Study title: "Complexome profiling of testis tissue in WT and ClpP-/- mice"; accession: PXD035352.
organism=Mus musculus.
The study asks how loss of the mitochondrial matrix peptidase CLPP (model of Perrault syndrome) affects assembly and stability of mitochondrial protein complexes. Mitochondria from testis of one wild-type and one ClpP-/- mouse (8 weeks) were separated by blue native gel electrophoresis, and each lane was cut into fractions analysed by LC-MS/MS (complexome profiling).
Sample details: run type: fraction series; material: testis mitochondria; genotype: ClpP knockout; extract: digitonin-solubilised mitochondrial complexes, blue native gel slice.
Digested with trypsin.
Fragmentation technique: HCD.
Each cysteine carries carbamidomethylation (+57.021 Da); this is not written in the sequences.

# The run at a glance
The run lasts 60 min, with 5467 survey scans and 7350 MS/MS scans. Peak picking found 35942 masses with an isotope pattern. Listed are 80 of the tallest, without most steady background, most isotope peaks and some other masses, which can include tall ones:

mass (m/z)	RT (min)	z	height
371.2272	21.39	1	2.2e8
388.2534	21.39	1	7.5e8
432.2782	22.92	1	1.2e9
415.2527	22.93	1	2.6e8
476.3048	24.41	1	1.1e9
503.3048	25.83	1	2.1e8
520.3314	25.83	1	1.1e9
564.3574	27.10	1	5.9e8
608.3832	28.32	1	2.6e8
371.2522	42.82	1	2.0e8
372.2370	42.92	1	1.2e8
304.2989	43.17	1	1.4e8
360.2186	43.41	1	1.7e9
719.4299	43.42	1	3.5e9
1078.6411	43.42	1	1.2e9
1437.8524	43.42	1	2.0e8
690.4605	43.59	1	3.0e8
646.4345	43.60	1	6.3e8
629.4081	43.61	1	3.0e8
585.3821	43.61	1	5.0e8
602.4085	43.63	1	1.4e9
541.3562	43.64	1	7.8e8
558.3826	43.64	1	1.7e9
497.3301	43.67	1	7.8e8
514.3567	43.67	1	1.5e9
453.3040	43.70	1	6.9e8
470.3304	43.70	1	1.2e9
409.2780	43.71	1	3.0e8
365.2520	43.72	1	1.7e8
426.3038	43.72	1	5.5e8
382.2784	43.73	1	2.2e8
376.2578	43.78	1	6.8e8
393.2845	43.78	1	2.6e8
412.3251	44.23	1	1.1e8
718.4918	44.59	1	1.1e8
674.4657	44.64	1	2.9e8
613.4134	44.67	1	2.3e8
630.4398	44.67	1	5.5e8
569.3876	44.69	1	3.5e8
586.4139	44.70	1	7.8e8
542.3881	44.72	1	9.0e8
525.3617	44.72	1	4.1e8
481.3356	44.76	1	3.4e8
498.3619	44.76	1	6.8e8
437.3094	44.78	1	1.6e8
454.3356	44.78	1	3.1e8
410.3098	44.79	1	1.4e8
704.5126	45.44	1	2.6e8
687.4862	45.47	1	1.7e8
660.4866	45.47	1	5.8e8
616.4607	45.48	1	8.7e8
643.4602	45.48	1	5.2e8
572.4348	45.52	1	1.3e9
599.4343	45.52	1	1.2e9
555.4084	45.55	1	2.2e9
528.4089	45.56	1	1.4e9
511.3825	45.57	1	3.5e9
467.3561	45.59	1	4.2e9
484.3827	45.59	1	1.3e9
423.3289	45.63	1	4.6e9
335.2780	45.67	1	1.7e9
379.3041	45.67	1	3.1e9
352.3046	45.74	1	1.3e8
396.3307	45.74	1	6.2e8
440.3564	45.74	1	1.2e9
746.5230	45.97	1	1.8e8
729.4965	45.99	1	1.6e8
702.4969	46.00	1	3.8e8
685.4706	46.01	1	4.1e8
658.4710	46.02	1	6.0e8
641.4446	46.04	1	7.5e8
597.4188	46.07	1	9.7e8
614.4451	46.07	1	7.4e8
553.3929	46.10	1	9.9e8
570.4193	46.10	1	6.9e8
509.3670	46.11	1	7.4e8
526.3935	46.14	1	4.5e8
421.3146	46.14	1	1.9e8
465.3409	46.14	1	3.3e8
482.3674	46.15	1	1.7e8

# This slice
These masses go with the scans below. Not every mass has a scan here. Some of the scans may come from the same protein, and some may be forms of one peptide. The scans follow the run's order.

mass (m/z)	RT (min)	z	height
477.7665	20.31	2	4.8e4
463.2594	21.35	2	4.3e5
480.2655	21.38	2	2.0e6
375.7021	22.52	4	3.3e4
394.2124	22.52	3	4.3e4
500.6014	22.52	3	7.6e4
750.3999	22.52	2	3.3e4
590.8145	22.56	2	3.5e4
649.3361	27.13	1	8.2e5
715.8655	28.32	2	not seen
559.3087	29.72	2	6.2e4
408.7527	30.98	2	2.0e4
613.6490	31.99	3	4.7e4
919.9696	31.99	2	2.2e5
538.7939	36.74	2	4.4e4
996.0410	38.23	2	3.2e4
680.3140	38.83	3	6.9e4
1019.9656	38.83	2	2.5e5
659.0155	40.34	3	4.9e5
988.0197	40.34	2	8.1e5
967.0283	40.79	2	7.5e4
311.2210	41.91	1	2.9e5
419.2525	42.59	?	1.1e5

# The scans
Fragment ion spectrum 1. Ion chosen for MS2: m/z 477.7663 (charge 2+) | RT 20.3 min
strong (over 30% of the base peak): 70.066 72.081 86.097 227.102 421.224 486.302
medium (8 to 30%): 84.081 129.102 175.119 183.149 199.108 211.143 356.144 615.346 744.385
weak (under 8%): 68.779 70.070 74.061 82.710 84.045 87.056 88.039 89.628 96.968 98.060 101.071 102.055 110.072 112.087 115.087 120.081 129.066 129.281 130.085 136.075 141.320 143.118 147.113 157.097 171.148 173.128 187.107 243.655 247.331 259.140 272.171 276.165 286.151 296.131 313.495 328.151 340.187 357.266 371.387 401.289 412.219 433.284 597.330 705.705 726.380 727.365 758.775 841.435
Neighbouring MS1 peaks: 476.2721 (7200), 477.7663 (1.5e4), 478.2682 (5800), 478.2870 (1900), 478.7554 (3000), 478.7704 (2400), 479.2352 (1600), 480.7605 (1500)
Ranked matches: no confident match

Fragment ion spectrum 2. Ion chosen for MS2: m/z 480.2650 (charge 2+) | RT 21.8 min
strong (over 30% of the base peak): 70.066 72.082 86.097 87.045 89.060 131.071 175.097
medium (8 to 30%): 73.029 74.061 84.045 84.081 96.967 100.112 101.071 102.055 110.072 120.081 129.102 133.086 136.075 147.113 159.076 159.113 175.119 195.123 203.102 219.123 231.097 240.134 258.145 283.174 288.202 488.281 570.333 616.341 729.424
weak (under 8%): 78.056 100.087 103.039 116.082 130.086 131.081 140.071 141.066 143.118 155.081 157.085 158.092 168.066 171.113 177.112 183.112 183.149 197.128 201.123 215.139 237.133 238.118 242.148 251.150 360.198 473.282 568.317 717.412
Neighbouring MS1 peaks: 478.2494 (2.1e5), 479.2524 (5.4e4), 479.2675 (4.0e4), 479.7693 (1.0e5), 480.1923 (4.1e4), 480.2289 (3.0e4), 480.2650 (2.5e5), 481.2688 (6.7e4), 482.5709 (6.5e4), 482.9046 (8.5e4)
Ranked matches:
1. TELQAELR | very likely
Protein: Optic atrophy 3 (Opa3, A0A0U1RPB1)
Fragment annotation:
* 74.061 = a1
* 84.045 = imm. E-H2O
* 86.097 = imm. L/I
* 101.071 = imm. Q
* 102.055 = imm. E
* 158.092 = y1-NH3
* 175.119 = y1
* 203.102 = a2
* 231.097 = b2
* 288.202 = y2
* 488.281 = y4
* 616.341 = y5
* 729.424 = y6

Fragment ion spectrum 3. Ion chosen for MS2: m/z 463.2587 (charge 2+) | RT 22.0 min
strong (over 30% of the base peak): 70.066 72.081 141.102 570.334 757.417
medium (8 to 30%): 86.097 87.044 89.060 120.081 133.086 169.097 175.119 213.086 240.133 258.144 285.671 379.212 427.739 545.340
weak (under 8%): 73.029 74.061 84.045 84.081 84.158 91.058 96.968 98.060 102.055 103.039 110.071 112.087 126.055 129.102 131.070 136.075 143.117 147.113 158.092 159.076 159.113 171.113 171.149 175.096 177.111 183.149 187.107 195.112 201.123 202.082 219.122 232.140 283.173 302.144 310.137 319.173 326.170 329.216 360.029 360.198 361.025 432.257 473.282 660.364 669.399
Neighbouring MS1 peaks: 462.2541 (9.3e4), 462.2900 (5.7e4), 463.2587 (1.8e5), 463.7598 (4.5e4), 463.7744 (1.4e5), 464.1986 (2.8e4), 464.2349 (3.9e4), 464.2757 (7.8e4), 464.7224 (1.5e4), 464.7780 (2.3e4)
Ranked matches:
1. APPDIISGR | near certain
Protein: Mitochondrial pyruvate carrier (Gm4984, A0ABJ3HKL2)
Fragment annotation:
* 70.066 = imm. P
* 86.097 = imm. L/I
* 112.087 = imm. R-NH3
* 141.102 = a2
* 158.092 = y1-NH3
* 169.097 = b2
* 175.119 = y1
* 195.112 = internal PP
* 201.123 = internal IS
* 213.086 = internal PD
* 232.140 = y2
* 302.144 = y3-NH3
* 310.137 = internal PPD
* 319.173 = y3
* 326.170 = internal PDI
* 379.212 = y7++
* 427.739 = y8++
* 432.257 = y4
* 545.340 = y5
* 660.364 = y6
* 757.417 = y7
Probable co-eluting peptide: ASVVPLGAGR, 2+, precursor 463.77. Ions: b2 159.076, b3 258.144, y4 360.198, y5 473.282, y6 570.334, y7 669.399

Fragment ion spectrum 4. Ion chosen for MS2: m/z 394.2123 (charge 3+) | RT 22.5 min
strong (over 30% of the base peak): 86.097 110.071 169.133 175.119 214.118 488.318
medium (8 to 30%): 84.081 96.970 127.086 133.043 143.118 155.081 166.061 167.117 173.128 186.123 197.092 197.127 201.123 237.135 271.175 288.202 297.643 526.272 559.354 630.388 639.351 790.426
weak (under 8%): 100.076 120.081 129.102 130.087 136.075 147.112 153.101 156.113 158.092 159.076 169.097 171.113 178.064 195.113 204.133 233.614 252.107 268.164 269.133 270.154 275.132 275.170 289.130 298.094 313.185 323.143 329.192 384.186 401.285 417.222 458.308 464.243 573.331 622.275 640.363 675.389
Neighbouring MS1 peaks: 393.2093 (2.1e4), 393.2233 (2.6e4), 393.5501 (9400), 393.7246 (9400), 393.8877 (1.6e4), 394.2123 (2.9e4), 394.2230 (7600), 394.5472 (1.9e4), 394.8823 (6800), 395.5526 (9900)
Ranked matches:
1. GPVHCAASILR | near certain
Protein: Solute carrier family 25 member 45 (Slc25a45, Q8CFJ7)
Fragment annotation:
* 86.097 = imm. L/I
* 110.071 = imm. H
* 127.086 = a2
* 133.043 = imm. C(cam)
* 155.081 = b2
* 158.092 = y1-NH3
* 159.076 = internal AS
* 169.133 = internal PV-CO
* 173.128 = internal SI-CO
* 175.119 = y1
* 197.127 = internal PV
* 201.123 = internal SI
* 237.135 = internal VH
* 271.175 = y2-NH3
* 288.202 = y2
* 298.094 = internal HC
* 401.285 = y3
* 464.243 = y8++
* 488.318 = y4
* 559.354 = y5
* 622.275 = b6
* 630.388 = y6
* 790.426 = y7

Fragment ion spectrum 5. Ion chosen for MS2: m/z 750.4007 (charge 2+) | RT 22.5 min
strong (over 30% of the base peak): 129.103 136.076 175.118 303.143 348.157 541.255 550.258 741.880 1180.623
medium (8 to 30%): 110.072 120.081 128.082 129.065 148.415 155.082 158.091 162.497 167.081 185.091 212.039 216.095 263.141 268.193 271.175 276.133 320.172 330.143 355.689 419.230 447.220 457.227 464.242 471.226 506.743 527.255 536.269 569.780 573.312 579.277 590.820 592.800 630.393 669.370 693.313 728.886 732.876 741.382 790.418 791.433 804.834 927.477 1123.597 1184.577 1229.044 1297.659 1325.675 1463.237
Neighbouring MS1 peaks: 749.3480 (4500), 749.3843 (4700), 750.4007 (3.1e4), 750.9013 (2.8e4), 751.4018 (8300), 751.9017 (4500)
Compared with scan 4, the neutral mass is about 319.17 Da heavier. Shared peaks include scan 4's y1, y6, y7 and y8++.
Ranked matches:
1. YRGPVHCAASILR | near certain
Protein: Solute carrier family 25 member 45 (Slc25a45, Q8CFJ7)
Fragment annotation:
* 110.072 = imm. H
* 136.076 = imm. Y
* 155.082 = internal GP
* 158.091 = y1-NH3
* 175.118 = y1
* 271.175 = y2-NH3
* 303.143 = b2-NH3
* 320.172 = b2
* 355.689 = b6++
* 464.242 = y8++
* 471.226 = b8++
* 506.743 = b9++
* 541.255 = b10-H2O++
* 550.258 = b10++
* 573.312 = b5
* 590.820 = y11++
* 630.393 = y6
* 741.880 = precursor-NH3++
* 790.418 = y7
* 927.477 = y8
* 1123.597 = y10
* 1180.623 = y11
* 1325.675 = b12

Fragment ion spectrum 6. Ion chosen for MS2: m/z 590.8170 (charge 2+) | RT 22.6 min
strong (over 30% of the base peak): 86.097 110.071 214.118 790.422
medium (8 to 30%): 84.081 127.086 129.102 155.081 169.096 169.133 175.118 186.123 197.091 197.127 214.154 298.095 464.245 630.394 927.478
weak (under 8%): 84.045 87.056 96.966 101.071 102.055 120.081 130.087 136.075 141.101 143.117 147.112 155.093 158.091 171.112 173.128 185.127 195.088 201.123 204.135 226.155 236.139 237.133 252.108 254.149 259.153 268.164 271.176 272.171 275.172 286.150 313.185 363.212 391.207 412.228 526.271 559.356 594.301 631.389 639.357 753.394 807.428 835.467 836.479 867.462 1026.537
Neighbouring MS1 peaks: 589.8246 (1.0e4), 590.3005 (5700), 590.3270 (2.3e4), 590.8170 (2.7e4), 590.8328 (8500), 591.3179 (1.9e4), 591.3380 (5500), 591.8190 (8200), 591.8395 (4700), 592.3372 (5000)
The same neutral mass as scan 4, at another charge and at about the same time. The peaks in common include that scan's b2, y1, y5, y6, y7 and y8++.
Ranked matches:
1. GPVHCAASILR | near certain
Protein: Solute carrier family 25 member 45 (Slc25a45, Q8CFJ7)
Fragment annotation:
* 86.097 = imm. L/I
* 110.071 = imm. H
* 127.086 = a2
* 155.081 = b2
* 158.091 = y1-NH3
* 169.133 = internal PV-CO
* 173.128 = internal SI-CO
* 175.118 = y1
* 197.127 = internal PV
* 201.123 = internal SI
* 226.155 = a3
* 236.139 = b3-H2O
* 237.133 = internal VH
* 254.149 = b3
* 271.176 = y2-NH3
* 298.095 = internal HC
* 363.212 = a4
* 391.207 = b4
* 464.245 = y8++
* 559.356 = y5
* 630.394 = y6
* 790.422 = y7
* 927.478 = y8
* 1026.537 = y9

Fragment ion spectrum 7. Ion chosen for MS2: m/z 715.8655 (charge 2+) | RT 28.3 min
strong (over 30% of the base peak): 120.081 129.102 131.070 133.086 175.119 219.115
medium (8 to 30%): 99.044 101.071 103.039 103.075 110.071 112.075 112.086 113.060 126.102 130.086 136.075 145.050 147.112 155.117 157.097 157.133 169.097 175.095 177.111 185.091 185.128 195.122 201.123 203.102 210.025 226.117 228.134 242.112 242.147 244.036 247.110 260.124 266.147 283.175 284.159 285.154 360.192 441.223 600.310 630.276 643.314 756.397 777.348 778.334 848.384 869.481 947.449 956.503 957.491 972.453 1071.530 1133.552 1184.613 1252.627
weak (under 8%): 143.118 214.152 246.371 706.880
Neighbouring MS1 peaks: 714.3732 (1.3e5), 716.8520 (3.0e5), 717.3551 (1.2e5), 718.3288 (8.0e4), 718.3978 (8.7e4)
Ranked matches:
1. M(ox)VLDSILTTHER | near certain
Protein: Large ribosomal subunit protein mL48 (Mrpl48, E9QPQ8)
Fragment annotation:
* 110.071 = imm. H
* 112.086 = imm. R-NH3
* 175.119 = y1
* 219.115 = a2
* 247.110 = b2
* 360.192 = b3
* 441.223 = y3
* 643.314 = y5
* 756.397 = y6
* 869.481 = y7
* 956.503 = y8
* 1071.530 = y9
* 1184.613 = y10

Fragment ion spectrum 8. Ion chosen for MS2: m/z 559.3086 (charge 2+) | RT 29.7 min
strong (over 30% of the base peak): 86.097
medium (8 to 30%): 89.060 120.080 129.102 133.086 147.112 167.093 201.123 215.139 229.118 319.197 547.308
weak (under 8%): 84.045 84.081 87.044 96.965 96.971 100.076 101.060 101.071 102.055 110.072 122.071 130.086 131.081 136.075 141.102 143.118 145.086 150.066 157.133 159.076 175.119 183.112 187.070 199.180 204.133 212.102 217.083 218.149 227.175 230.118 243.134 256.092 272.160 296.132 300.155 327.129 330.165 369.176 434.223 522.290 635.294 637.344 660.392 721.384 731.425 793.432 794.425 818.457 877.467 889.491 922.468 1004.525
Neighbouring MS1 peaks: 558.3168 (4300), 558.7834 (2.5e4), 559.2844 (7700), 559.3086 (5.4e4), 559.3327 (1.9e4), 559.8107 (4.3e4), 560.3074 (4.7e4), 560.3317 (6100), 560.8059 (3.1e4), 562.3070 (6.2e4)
Ranked matches:
1. LDASAILDTAK | near certain
Protein: Leucine-rich PPR motif-containing protein, mitochondrial (Lrpprc, Q6PB66)
Fragment annotation:
* 84.081 = imm. K-NH3
* 86.097 = imm. L/I
* 129.102 = y1-H2O
* 130.086 = y1-NH3
* 131.081 = internal AS-CO
* 147.112 = y1
* 159.076 = internal AS
* 187.070 = internal DA
* 199.180 = internal IL-CO
* 201.123 = a2
* 217.083 = internal DT
* 218.149 = y2
* 227.175 = internal IL
* 229.118 = b2
* 272.160 = a3
* 300.155 = b3
* 319.197 = y3
* 330.165 = internal LDT
* 369.176 = b4-H2O
* 434.223 = y4
* 547.308 = y5
* 660.392 = y6
* 731.425 = y7
* 818.457 = y8
* 889.491 = y9
* 1004.525 = y10

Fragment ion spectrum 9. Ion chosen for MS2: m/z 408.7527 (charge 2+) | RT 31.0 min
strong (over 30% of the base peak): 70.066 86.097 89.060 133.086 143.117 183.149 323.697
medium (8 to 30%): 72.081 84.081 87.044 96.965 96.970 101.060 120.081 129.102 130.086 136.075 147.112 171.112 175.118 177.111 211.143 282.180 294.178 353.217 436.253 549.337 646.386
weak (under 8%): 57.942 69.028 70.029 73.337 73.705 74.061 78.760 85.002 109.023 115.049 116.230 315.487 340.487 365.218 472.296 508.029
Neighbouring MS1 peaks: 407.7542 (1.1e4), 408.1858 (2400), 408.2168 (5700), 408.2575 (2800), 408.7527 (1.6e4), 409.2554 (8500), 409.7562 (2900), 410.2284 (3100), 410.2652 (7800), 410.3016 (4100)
Ranked matches:
1. GLPLAAFK | near certain
Protein: Mitochondrial pyruvate carrier (Gm4984, A0ABJ3HKL2)
Fragment annotation:
* 70.066 = imm. P
* 84.081 = imm. K-NH3
* 86.097 = imm. L/I
* 120.081 = imm. F
* 129.102 = y1-H2O
* 130.086 = y1-NH3
* 143.117 = a2
* 147.112 = y1
* 171.112 = b2
* 183.149 = internal LP-CO
* 211.143 = internal LP
* 282.180 = internal PLA
* 294.178 = y2
* 323.697 = y6++
* 353.217 = internal PLAA
* 365.218 = y3
* 436.253 = y4
* 549.337 = y5
* 646.386 = y6

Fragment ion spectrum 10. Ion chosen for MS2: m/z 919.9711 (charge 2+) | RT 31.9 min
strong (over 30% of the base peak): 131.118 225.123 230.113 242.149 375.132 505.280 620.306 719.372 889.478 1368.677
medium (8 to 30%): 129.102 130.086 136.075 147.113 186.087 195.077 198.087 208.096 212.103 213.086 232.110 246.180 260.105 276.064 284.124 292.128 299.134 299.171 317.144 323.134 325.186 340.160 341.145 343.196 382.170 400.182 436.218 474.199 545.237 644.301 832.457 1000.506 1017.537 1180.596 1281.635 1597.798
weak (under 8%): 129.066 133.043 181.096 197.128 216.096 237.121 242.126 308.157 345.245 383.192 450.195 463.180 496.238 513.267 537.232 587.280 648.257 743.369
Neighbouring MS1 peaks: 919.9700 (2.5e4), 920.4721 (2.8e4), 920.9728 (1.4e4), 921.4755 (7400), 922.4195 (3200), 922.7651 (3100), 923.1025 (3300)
Ranked matches:
1. LQTQSTYQGIVDCVVK | near certain
Protein: Solute carrier family 25 member 45 (Slc25a45, Q8CFJ7)
Fragment annotation:
* 129.102 = y1-H2O
* 130.086 = y1-NH3
* 133.043 = imm. C(cam)
* 136.075 = imm. Y
* 147.113 = y1
* 186.087 = internal QG
* 198.087 = internal QS-H2O
* 212.103 = internal QT-H2O
* 216.096 = internal QS
* 225.123 = b2-NH3
* 230.113 = internal QT
* 232.110 = internal CV-CO
* 242.149 = b2
* 246.180 = y2
* 260.105 = internal CV
* 276.064 = internal DC
* 292.128 = internal YQ
* 299.134 = internal TQS-H2O
* 299.171 = internal QGI
* 317.144 = internal TQS
* 325.186 = b3-H2O
* 343.196 = b3
* 345.245 = y3
* 375.132 = internal VDC
* 450.195 = internal TYQG
* 474.199 = internal VDCV
* 505.280 = y4
* 620.306 = y5
* 719.372 = y6
* 832.457 = y7
* 889.478 = y8
* 1000.506 = y9-NH3
* 1017.537 = y9
* 1180.596 = y10
* 1281.635 = y11
* 1368.677 = y12
* 1597.798 = y14

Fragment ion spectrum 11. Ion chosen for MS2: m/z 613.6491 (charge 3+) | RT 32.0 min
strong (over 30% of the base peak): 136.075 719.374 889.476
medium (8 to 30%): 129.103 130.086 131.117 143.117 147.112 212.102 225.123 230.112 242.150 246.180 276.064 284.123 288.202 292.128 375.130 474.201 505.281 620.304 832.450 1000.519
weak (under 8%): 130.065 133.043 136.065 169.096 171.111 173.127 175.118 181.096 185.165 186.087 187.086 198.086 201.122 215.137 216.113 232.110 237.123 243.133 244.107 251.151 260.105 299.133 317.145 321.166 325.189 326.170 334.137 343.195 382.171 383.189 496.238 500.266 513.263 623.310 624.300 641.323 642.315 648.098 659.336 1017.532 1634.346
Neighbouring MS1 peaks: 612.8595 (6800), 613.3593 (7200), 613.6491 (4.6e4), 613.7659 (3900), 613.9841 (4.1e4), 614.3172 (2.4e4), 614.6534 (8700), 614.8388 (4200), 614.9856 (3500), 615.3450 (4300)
Same neutral mass as scan 10, in a different charge state and at about the same time. The peaks in common include scan 10's y1, y2, y4, y5, y6, y7, y8 and y9.
Ranked matches:
1. LQTQSTYQGIVDCVVK | near certain
Protein: Solute carrier family 25 member 45 (Slc25a45, Q8CFJ7)
Fragment annotation:
* 129.103 = y1-H2O
* 130.086 = y1-NH3
* 133.043 = imm. C(cam)
* 136.075 = imm. Y
* 143.117 = internal GI-CO
* 147.112 = y1
* 171.111 = internal GI
* 173.127 = y3++
* 186.087 = internal QG
* 212.102 = internal QT-H2O
* 225.123 = b2-NH3
* 230.112 = internal QT
* 232.110 = internal CV-CO
* 242.150 = b2
* 246.180 = y2
* 260.105 = internal CV
* 276.064 = internal DC
* 292.128 = internal YQ
* 299.133 = internal TQS-H2O
* 317.145 = internal TQS
* 325.189 = b3-H2O
* 326.170 = b3-NH3
* 343.195 = b3
* 375.130 = internal VDC
* 474.201 = internal VDCV
* 500.266 = y9-H2O++
* 505.281 = y4
* 620.304 = y5
* 641.323 = y11++
* 642.315 = b6-NH3
* 659.336 = b6
* 719.374 = y6
* 832.450 = y7
* 889.476 = y8
* 1000.519 = y9-NH3
* 1017.532 = y9

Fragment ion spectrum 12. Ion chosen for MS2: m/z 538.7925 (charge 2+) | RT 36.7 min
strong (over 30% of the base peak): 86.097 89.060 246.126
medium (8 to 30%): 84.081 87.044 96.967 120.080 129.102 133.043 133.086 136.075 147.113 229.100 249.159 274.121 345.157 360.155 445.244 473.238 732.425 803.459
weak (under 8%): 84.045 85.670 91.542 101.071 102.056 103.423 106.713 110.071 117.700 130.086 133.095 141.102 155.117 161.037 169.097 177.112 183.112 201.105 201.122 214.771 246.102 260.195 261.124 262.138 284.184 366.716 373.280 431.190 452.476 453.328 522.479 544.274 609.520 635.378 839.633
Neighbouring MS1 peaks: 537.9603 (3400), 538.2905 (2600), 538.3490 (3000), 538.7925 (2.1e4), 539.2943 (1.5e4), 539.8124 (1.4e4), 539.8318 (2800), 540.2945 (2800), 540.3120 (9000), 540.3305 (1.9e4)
Ranked matches:
1. CLAPFDLIK | near certain
Protein: Solute carrier family 25 member 45 (Slc25a45, Q8CFJ7)
Fragment annotation:
* 84.081 = imm. K-NH3
* 86.097 = imm. L/I
* 120.080 = imm. F
* 129.102 = y1-H2O
* 130.086 = y1-NH3
* 133.043 = a1
* 141.102 = internal AP-CO
* 147.113 = y1
* 169.097 = internal AP
* 246.126 = a2
* 260.195 = y2
* 274.121 = b2
* 345.157 = b3
* 360.155 = internal PFD
* 366.716 = y6++
* 373.280 = y3
* 431.190 = internal APFD
* 473.238 = internal PFDL
* 635.378 = y5
* 732.425 = y6
* 803.459 = y7

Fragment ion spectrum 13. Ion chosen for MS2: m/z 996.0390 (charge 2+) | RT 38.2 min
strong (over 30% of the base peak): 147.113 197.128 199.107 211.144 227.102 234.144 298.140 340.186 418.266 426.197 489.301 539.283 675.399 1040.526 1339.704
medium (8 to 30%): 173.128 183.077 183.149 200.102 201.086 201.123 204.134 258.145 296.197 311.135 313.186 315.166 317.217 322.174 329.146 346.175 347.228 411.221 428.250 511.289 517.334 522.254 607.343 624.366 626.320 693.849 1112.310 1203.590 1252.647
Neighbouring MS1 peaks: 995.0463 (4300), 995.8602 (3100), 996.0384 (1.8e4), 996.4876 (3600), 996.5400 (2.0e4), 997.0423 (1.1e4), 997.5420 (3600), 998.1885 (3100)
Ranked matches:
1. LPEAQLSTAEYISVAALSK | near certain
Protein: Solute carrier family 25 member 32 (Slc25a32, Q8BMG8)
Fragment annotation:
* 147.113 = y1
* 173.128 = internal LS-CO
* 183.077 = internal EA-H2O
* 183.149 = a2
* 199.107 = internal PE-CO
* 200.102 = internal AQ
* 201.086 = internal EA
* 201.123 = internal LS
* 211.144 = b2
* 227.102 = internal PE
* 234.144 = y2
* 258.145 = internal SVA
* 298.140 = internal PEA
* 311.135 = internal EAQ-H2O
* 313.186 = internal AQL
* 322.174 = b3-H2O
* 329.146 = internal EAQ
* 340.186 = b3
* 347.228 = y3
* 411.221 = b4
* 418.266 = y4
* 426.197 = internal PEAQ
* 489.301 = y5
* 511.289 = a5
* 522.254 = b5-NH3
* 539.283 = b5
* 675.399 = y7
* 1040.526 = b10
* 1203.590 = b11
* 1339.704 = y13

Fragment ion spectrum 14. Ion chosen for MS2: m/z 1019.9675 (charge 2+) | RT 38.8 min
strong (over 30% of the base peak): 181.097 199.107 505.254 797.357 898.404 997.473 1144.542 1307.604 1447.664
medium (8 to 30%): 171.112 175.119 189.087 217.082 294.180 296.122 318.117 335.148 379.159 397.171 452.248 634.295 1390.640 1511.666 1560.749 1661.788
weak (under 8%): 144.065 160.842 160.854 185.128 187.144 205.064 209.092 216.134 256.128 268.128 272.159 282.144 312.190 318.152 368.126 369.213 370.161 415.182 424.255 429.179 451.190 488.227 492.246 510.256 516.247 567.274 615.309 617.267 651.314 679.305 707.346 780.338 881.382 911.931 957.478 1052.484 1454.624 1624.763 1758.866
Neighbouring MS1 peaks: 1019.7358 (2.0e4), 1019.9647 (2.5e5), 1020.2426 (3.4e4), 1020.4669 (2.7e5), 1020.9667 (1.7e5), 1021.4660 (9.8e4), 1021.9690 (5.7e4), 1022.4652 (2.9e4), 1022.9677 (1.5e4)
Ranked matches:
1. DTPTLGM(ox)YFVTYEGLCR | near certain
Protein: Solute carrier family 25 member 45 (Slc25a45, Q8CFJ7)
Fragment annotation:
* 171.112 = internal LG
* 175.119 = y1
* 181.097 = internal TP-H2O
* 189.087 = a2
* 199.107 = internal TP
* 205.064 = internal GM(ox)
* 217.082 = b2
* 272.159 = internal TLG
* 294.180 = internal PTL-H2O
* 296.122 = b3-H2O
* 312.190 = internal PTL
* 335.148 = y2
* 368.126 = internal GM(ox)Y
* 369.213 = internal PTLG
* 397.171 = b4-H2O
* 415.182 = b4
* 488.227 = y4-NH3
* 505.254 = y4
* 510.256 = b5-H2O
* 516.247 = internal PTLGM(ox)
* 567.274 = b6-H2O
* 617.267 = y5-NH3
* 634.295 = y5
* 679.305 = internal PTLGM(ox)Y
* 780.338 = y6-NH3
* 797.357 = y6
* 881.382 = y7-NH3
* 898.404 = y7
* 911.931 = y15++
* 997.473 = y8
* 1144.542 = y9
* 1307.604 = y10
* 1390.640 = y11-CH4SO
* 1447.664 = y12-CH4SO
* 1511.666 = y12
* 1560.749 = y13-CH4SO
* 1661.788 = y14-CH4SO

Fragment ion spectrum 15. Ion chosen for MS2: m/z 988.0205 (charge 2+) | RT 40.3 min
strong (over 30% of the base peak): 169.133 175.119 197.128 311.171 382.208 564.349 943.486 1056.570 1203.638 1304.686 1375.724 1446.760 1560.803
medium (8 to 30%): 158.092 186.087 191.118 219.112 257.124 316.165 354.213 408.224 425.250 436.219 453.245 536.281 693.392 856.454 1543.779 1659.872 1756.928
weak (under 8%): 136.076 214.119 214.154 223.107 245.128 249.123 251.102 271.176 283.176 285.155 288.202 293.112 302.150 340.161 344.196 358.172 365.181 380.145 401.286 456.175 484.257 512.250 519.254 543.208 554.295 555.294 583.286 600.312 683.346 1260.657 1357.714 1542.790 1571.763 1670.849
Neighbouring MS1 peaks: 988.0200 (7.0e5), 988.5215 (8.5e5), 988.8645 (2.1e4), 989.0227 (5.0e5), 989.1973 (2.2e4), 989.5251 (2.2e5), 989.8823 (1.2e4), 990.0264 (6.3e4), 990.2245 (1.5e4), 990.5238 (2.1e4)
Ranked matches:
1. AFPVNAATFLSYEYLLR | near certain
Protein: Solute carrier family 25 member 45 (Slc25a45, Q8CFJ7)
Fragment annotation:
* 136.076 = imm. Y
* 158.092 = y1-NH3
* 169.133 = internal PV-CO
* 175.119 = y1
* 186.087 = internal NA
* 191.118 = a2
* 197.128 = internal PV
* 214.119 = internal VN
* 219.112 = b2
* 223.107 = internal SY-CO
* 245.128 = internal FP
* 249.123 = internal TF
* 251.102 = internal SY
* 257.124 = internal NAA
* 271.176 = y2-NH3
* 285.155 = internal VNA
* 288.202 = y2
* 293.112 = internal YE
* 311.171 = internal PVN
* 316.165 = b3
* 344.196 = internal FPV
* 358.172 = internal NAAT
* 380.145 = internal SYE
* 382.208 = internal PVNA
* 401.286 = y3
* 453.245 = internal PVNAA
* 456.175 = internal YEY
* 512.250 = b5-NH3
* 543.208 = internal SYEY
* 554.295 = internal PVNAAT
* 564.349 = y4
* 583.286 = b6-NH3
* 600.312 = b6
* 693.392 = y5
* 856.454 = y6
* 943.486 = y7
* 1056.570 = y8
* 1203.638 = y9
* 1304.686 = y10
* 1357.714 = y11-H2O
* 1375.724 = y11
* 1446.760 = y12
* 1542.790 = y13-H2O
* 1543.779 = y13-NH3
* 1560.803 = y13
* 1659.872 = y14
* 1756.928 = y15

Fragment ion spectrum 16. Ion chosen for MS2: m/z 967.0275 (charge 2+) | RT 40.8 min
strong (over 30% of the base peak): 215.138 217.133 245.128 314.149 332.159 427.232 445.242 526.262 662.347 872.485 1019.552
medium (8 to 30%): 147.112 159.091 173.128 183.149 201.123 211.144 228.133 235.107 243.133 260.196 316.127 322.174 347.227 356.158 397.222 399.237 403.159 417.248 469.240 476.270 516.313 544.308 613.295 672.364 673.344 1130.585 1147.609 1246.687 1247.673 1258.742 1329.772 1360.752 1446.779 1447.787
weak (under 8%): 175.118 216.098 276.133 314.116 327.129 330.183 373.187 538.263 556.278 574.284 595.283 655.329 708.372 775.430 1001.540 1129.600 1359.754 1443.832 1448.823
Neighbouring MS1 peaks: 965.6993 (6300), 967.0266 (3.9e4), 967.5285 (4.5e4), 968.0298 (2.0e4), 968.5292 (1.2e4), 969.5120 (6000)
Ranked matches:
1. EIPFSLVQFPLWESLK | near certain
Protein: Mitochondrial S-adenosylmethionine carrier protein (Slc25a26, Q5U680)
Fragment annotation:
* 147.112 = y1
* 159.091 = imm. W
* 215.138 = a2
* 243.133 = b2
* 260.196 = y2
* 314.149 = internal PFS-H2O
* 322.174 = b3-H2O
* 332.159 = internal PFS
* 347.227 = y3
* 373.187 = internal QFP
* 397.222 = internal PLW
* 403.159 = internal WES
* 445.242 = internal IPFS
* 469.240 = b4-H2O
* 476.270 = y4
* 526.262 = internal PLWE
* 544.308 = internal PFSLV
* 556.278 = b5-H2O
* 574.284 = b5
* 613.295 = internal PLWES
* 662.347 = y5
* 672.364 = internal PFSLVQ
* 775.430 = y6
* 872.485 = y7
* 1001.540 = y8-H2O
* 1019.552 = y8
* 1129.600 = y9-H2O
* 1130.585 = y9-NH3
* 1147.609 = y9
* 1246.687 = y10
* 1359.754 = y11
* 1360.752 = y11 13C

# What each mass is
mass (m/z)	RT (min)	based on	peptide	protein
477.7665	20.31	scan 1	unknown	-
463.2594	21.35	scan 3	APPDIISGR	Mitochondrial pyruvate carrier (A0ABJ3HKL2)
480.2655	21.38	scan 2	TELQAELR	Opa3
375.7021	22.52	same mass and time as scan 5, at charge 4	YRGPVHCAASILR	Slc25a45
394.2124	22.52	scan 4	GPVHCAASILR	Slc25a45
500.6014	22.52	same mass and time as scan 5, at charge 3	YRGPVHCAASILR	Slc25a45
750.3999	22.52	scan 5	YRGPVHCAASILR	Slc25a45
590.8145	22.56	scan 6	GPVHCAASILR	Slc25a45
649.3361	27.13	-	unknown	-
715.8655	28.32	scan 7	M(ox)VLDSILTTHER	Mrpl48
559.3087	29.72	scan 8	LDASAILDTAK	Lrpprc
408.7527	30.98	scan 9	GLPLAAFK	Mitochondrial pyruvate carrier (A0ABJ3HKL2)
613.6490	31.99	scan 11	LQTQSTYQGIVDCVVK	Slc25a45
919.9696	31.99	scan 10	LQTQSTYQGIVDCVVK	Slc25a45
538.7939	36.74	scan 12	CLAPFDLIK	Slc25a45
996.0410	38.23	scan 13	LPEAQLSTAEYISVAALSK	Slc25a32
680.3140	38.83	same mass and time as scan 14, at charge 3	DTPTLGM(ox)YFVTYEGLCR	Slc25a45
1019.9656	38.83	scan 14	DTPTLGM(ox)YFVTYEGLCR	Slc25a45
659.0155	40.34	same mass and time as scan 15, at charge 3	AFPVNAATFLSYEYLLR	Slc25a45
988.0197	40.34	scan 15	AFPVNAATFLSYEYLLR	Slc25a45
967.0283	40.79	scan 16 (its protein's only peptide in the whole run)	EIPFSLVQFPLWESLK	Slc25a26 (rests on one peptide)
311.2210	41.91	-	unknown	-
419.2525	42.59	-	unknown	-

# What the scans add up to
- Scans 3 and 9: 2 peptides of Mitochondrial pyruvate carrier (Gm4984, A0ABJ3HKL2). These scans cover residues 37-44 and 48-56 of its 119 residues.
- Scans 4, 5, 6, 10, 11, 12, 14 and 15: 6 peptides of Solute carrier family 25 member 45 (Slc25a45, Q8CFJ7). These scans cover residues 30-45, 116-124, 144-156, 174-190 and 269-285 of its 288 residues.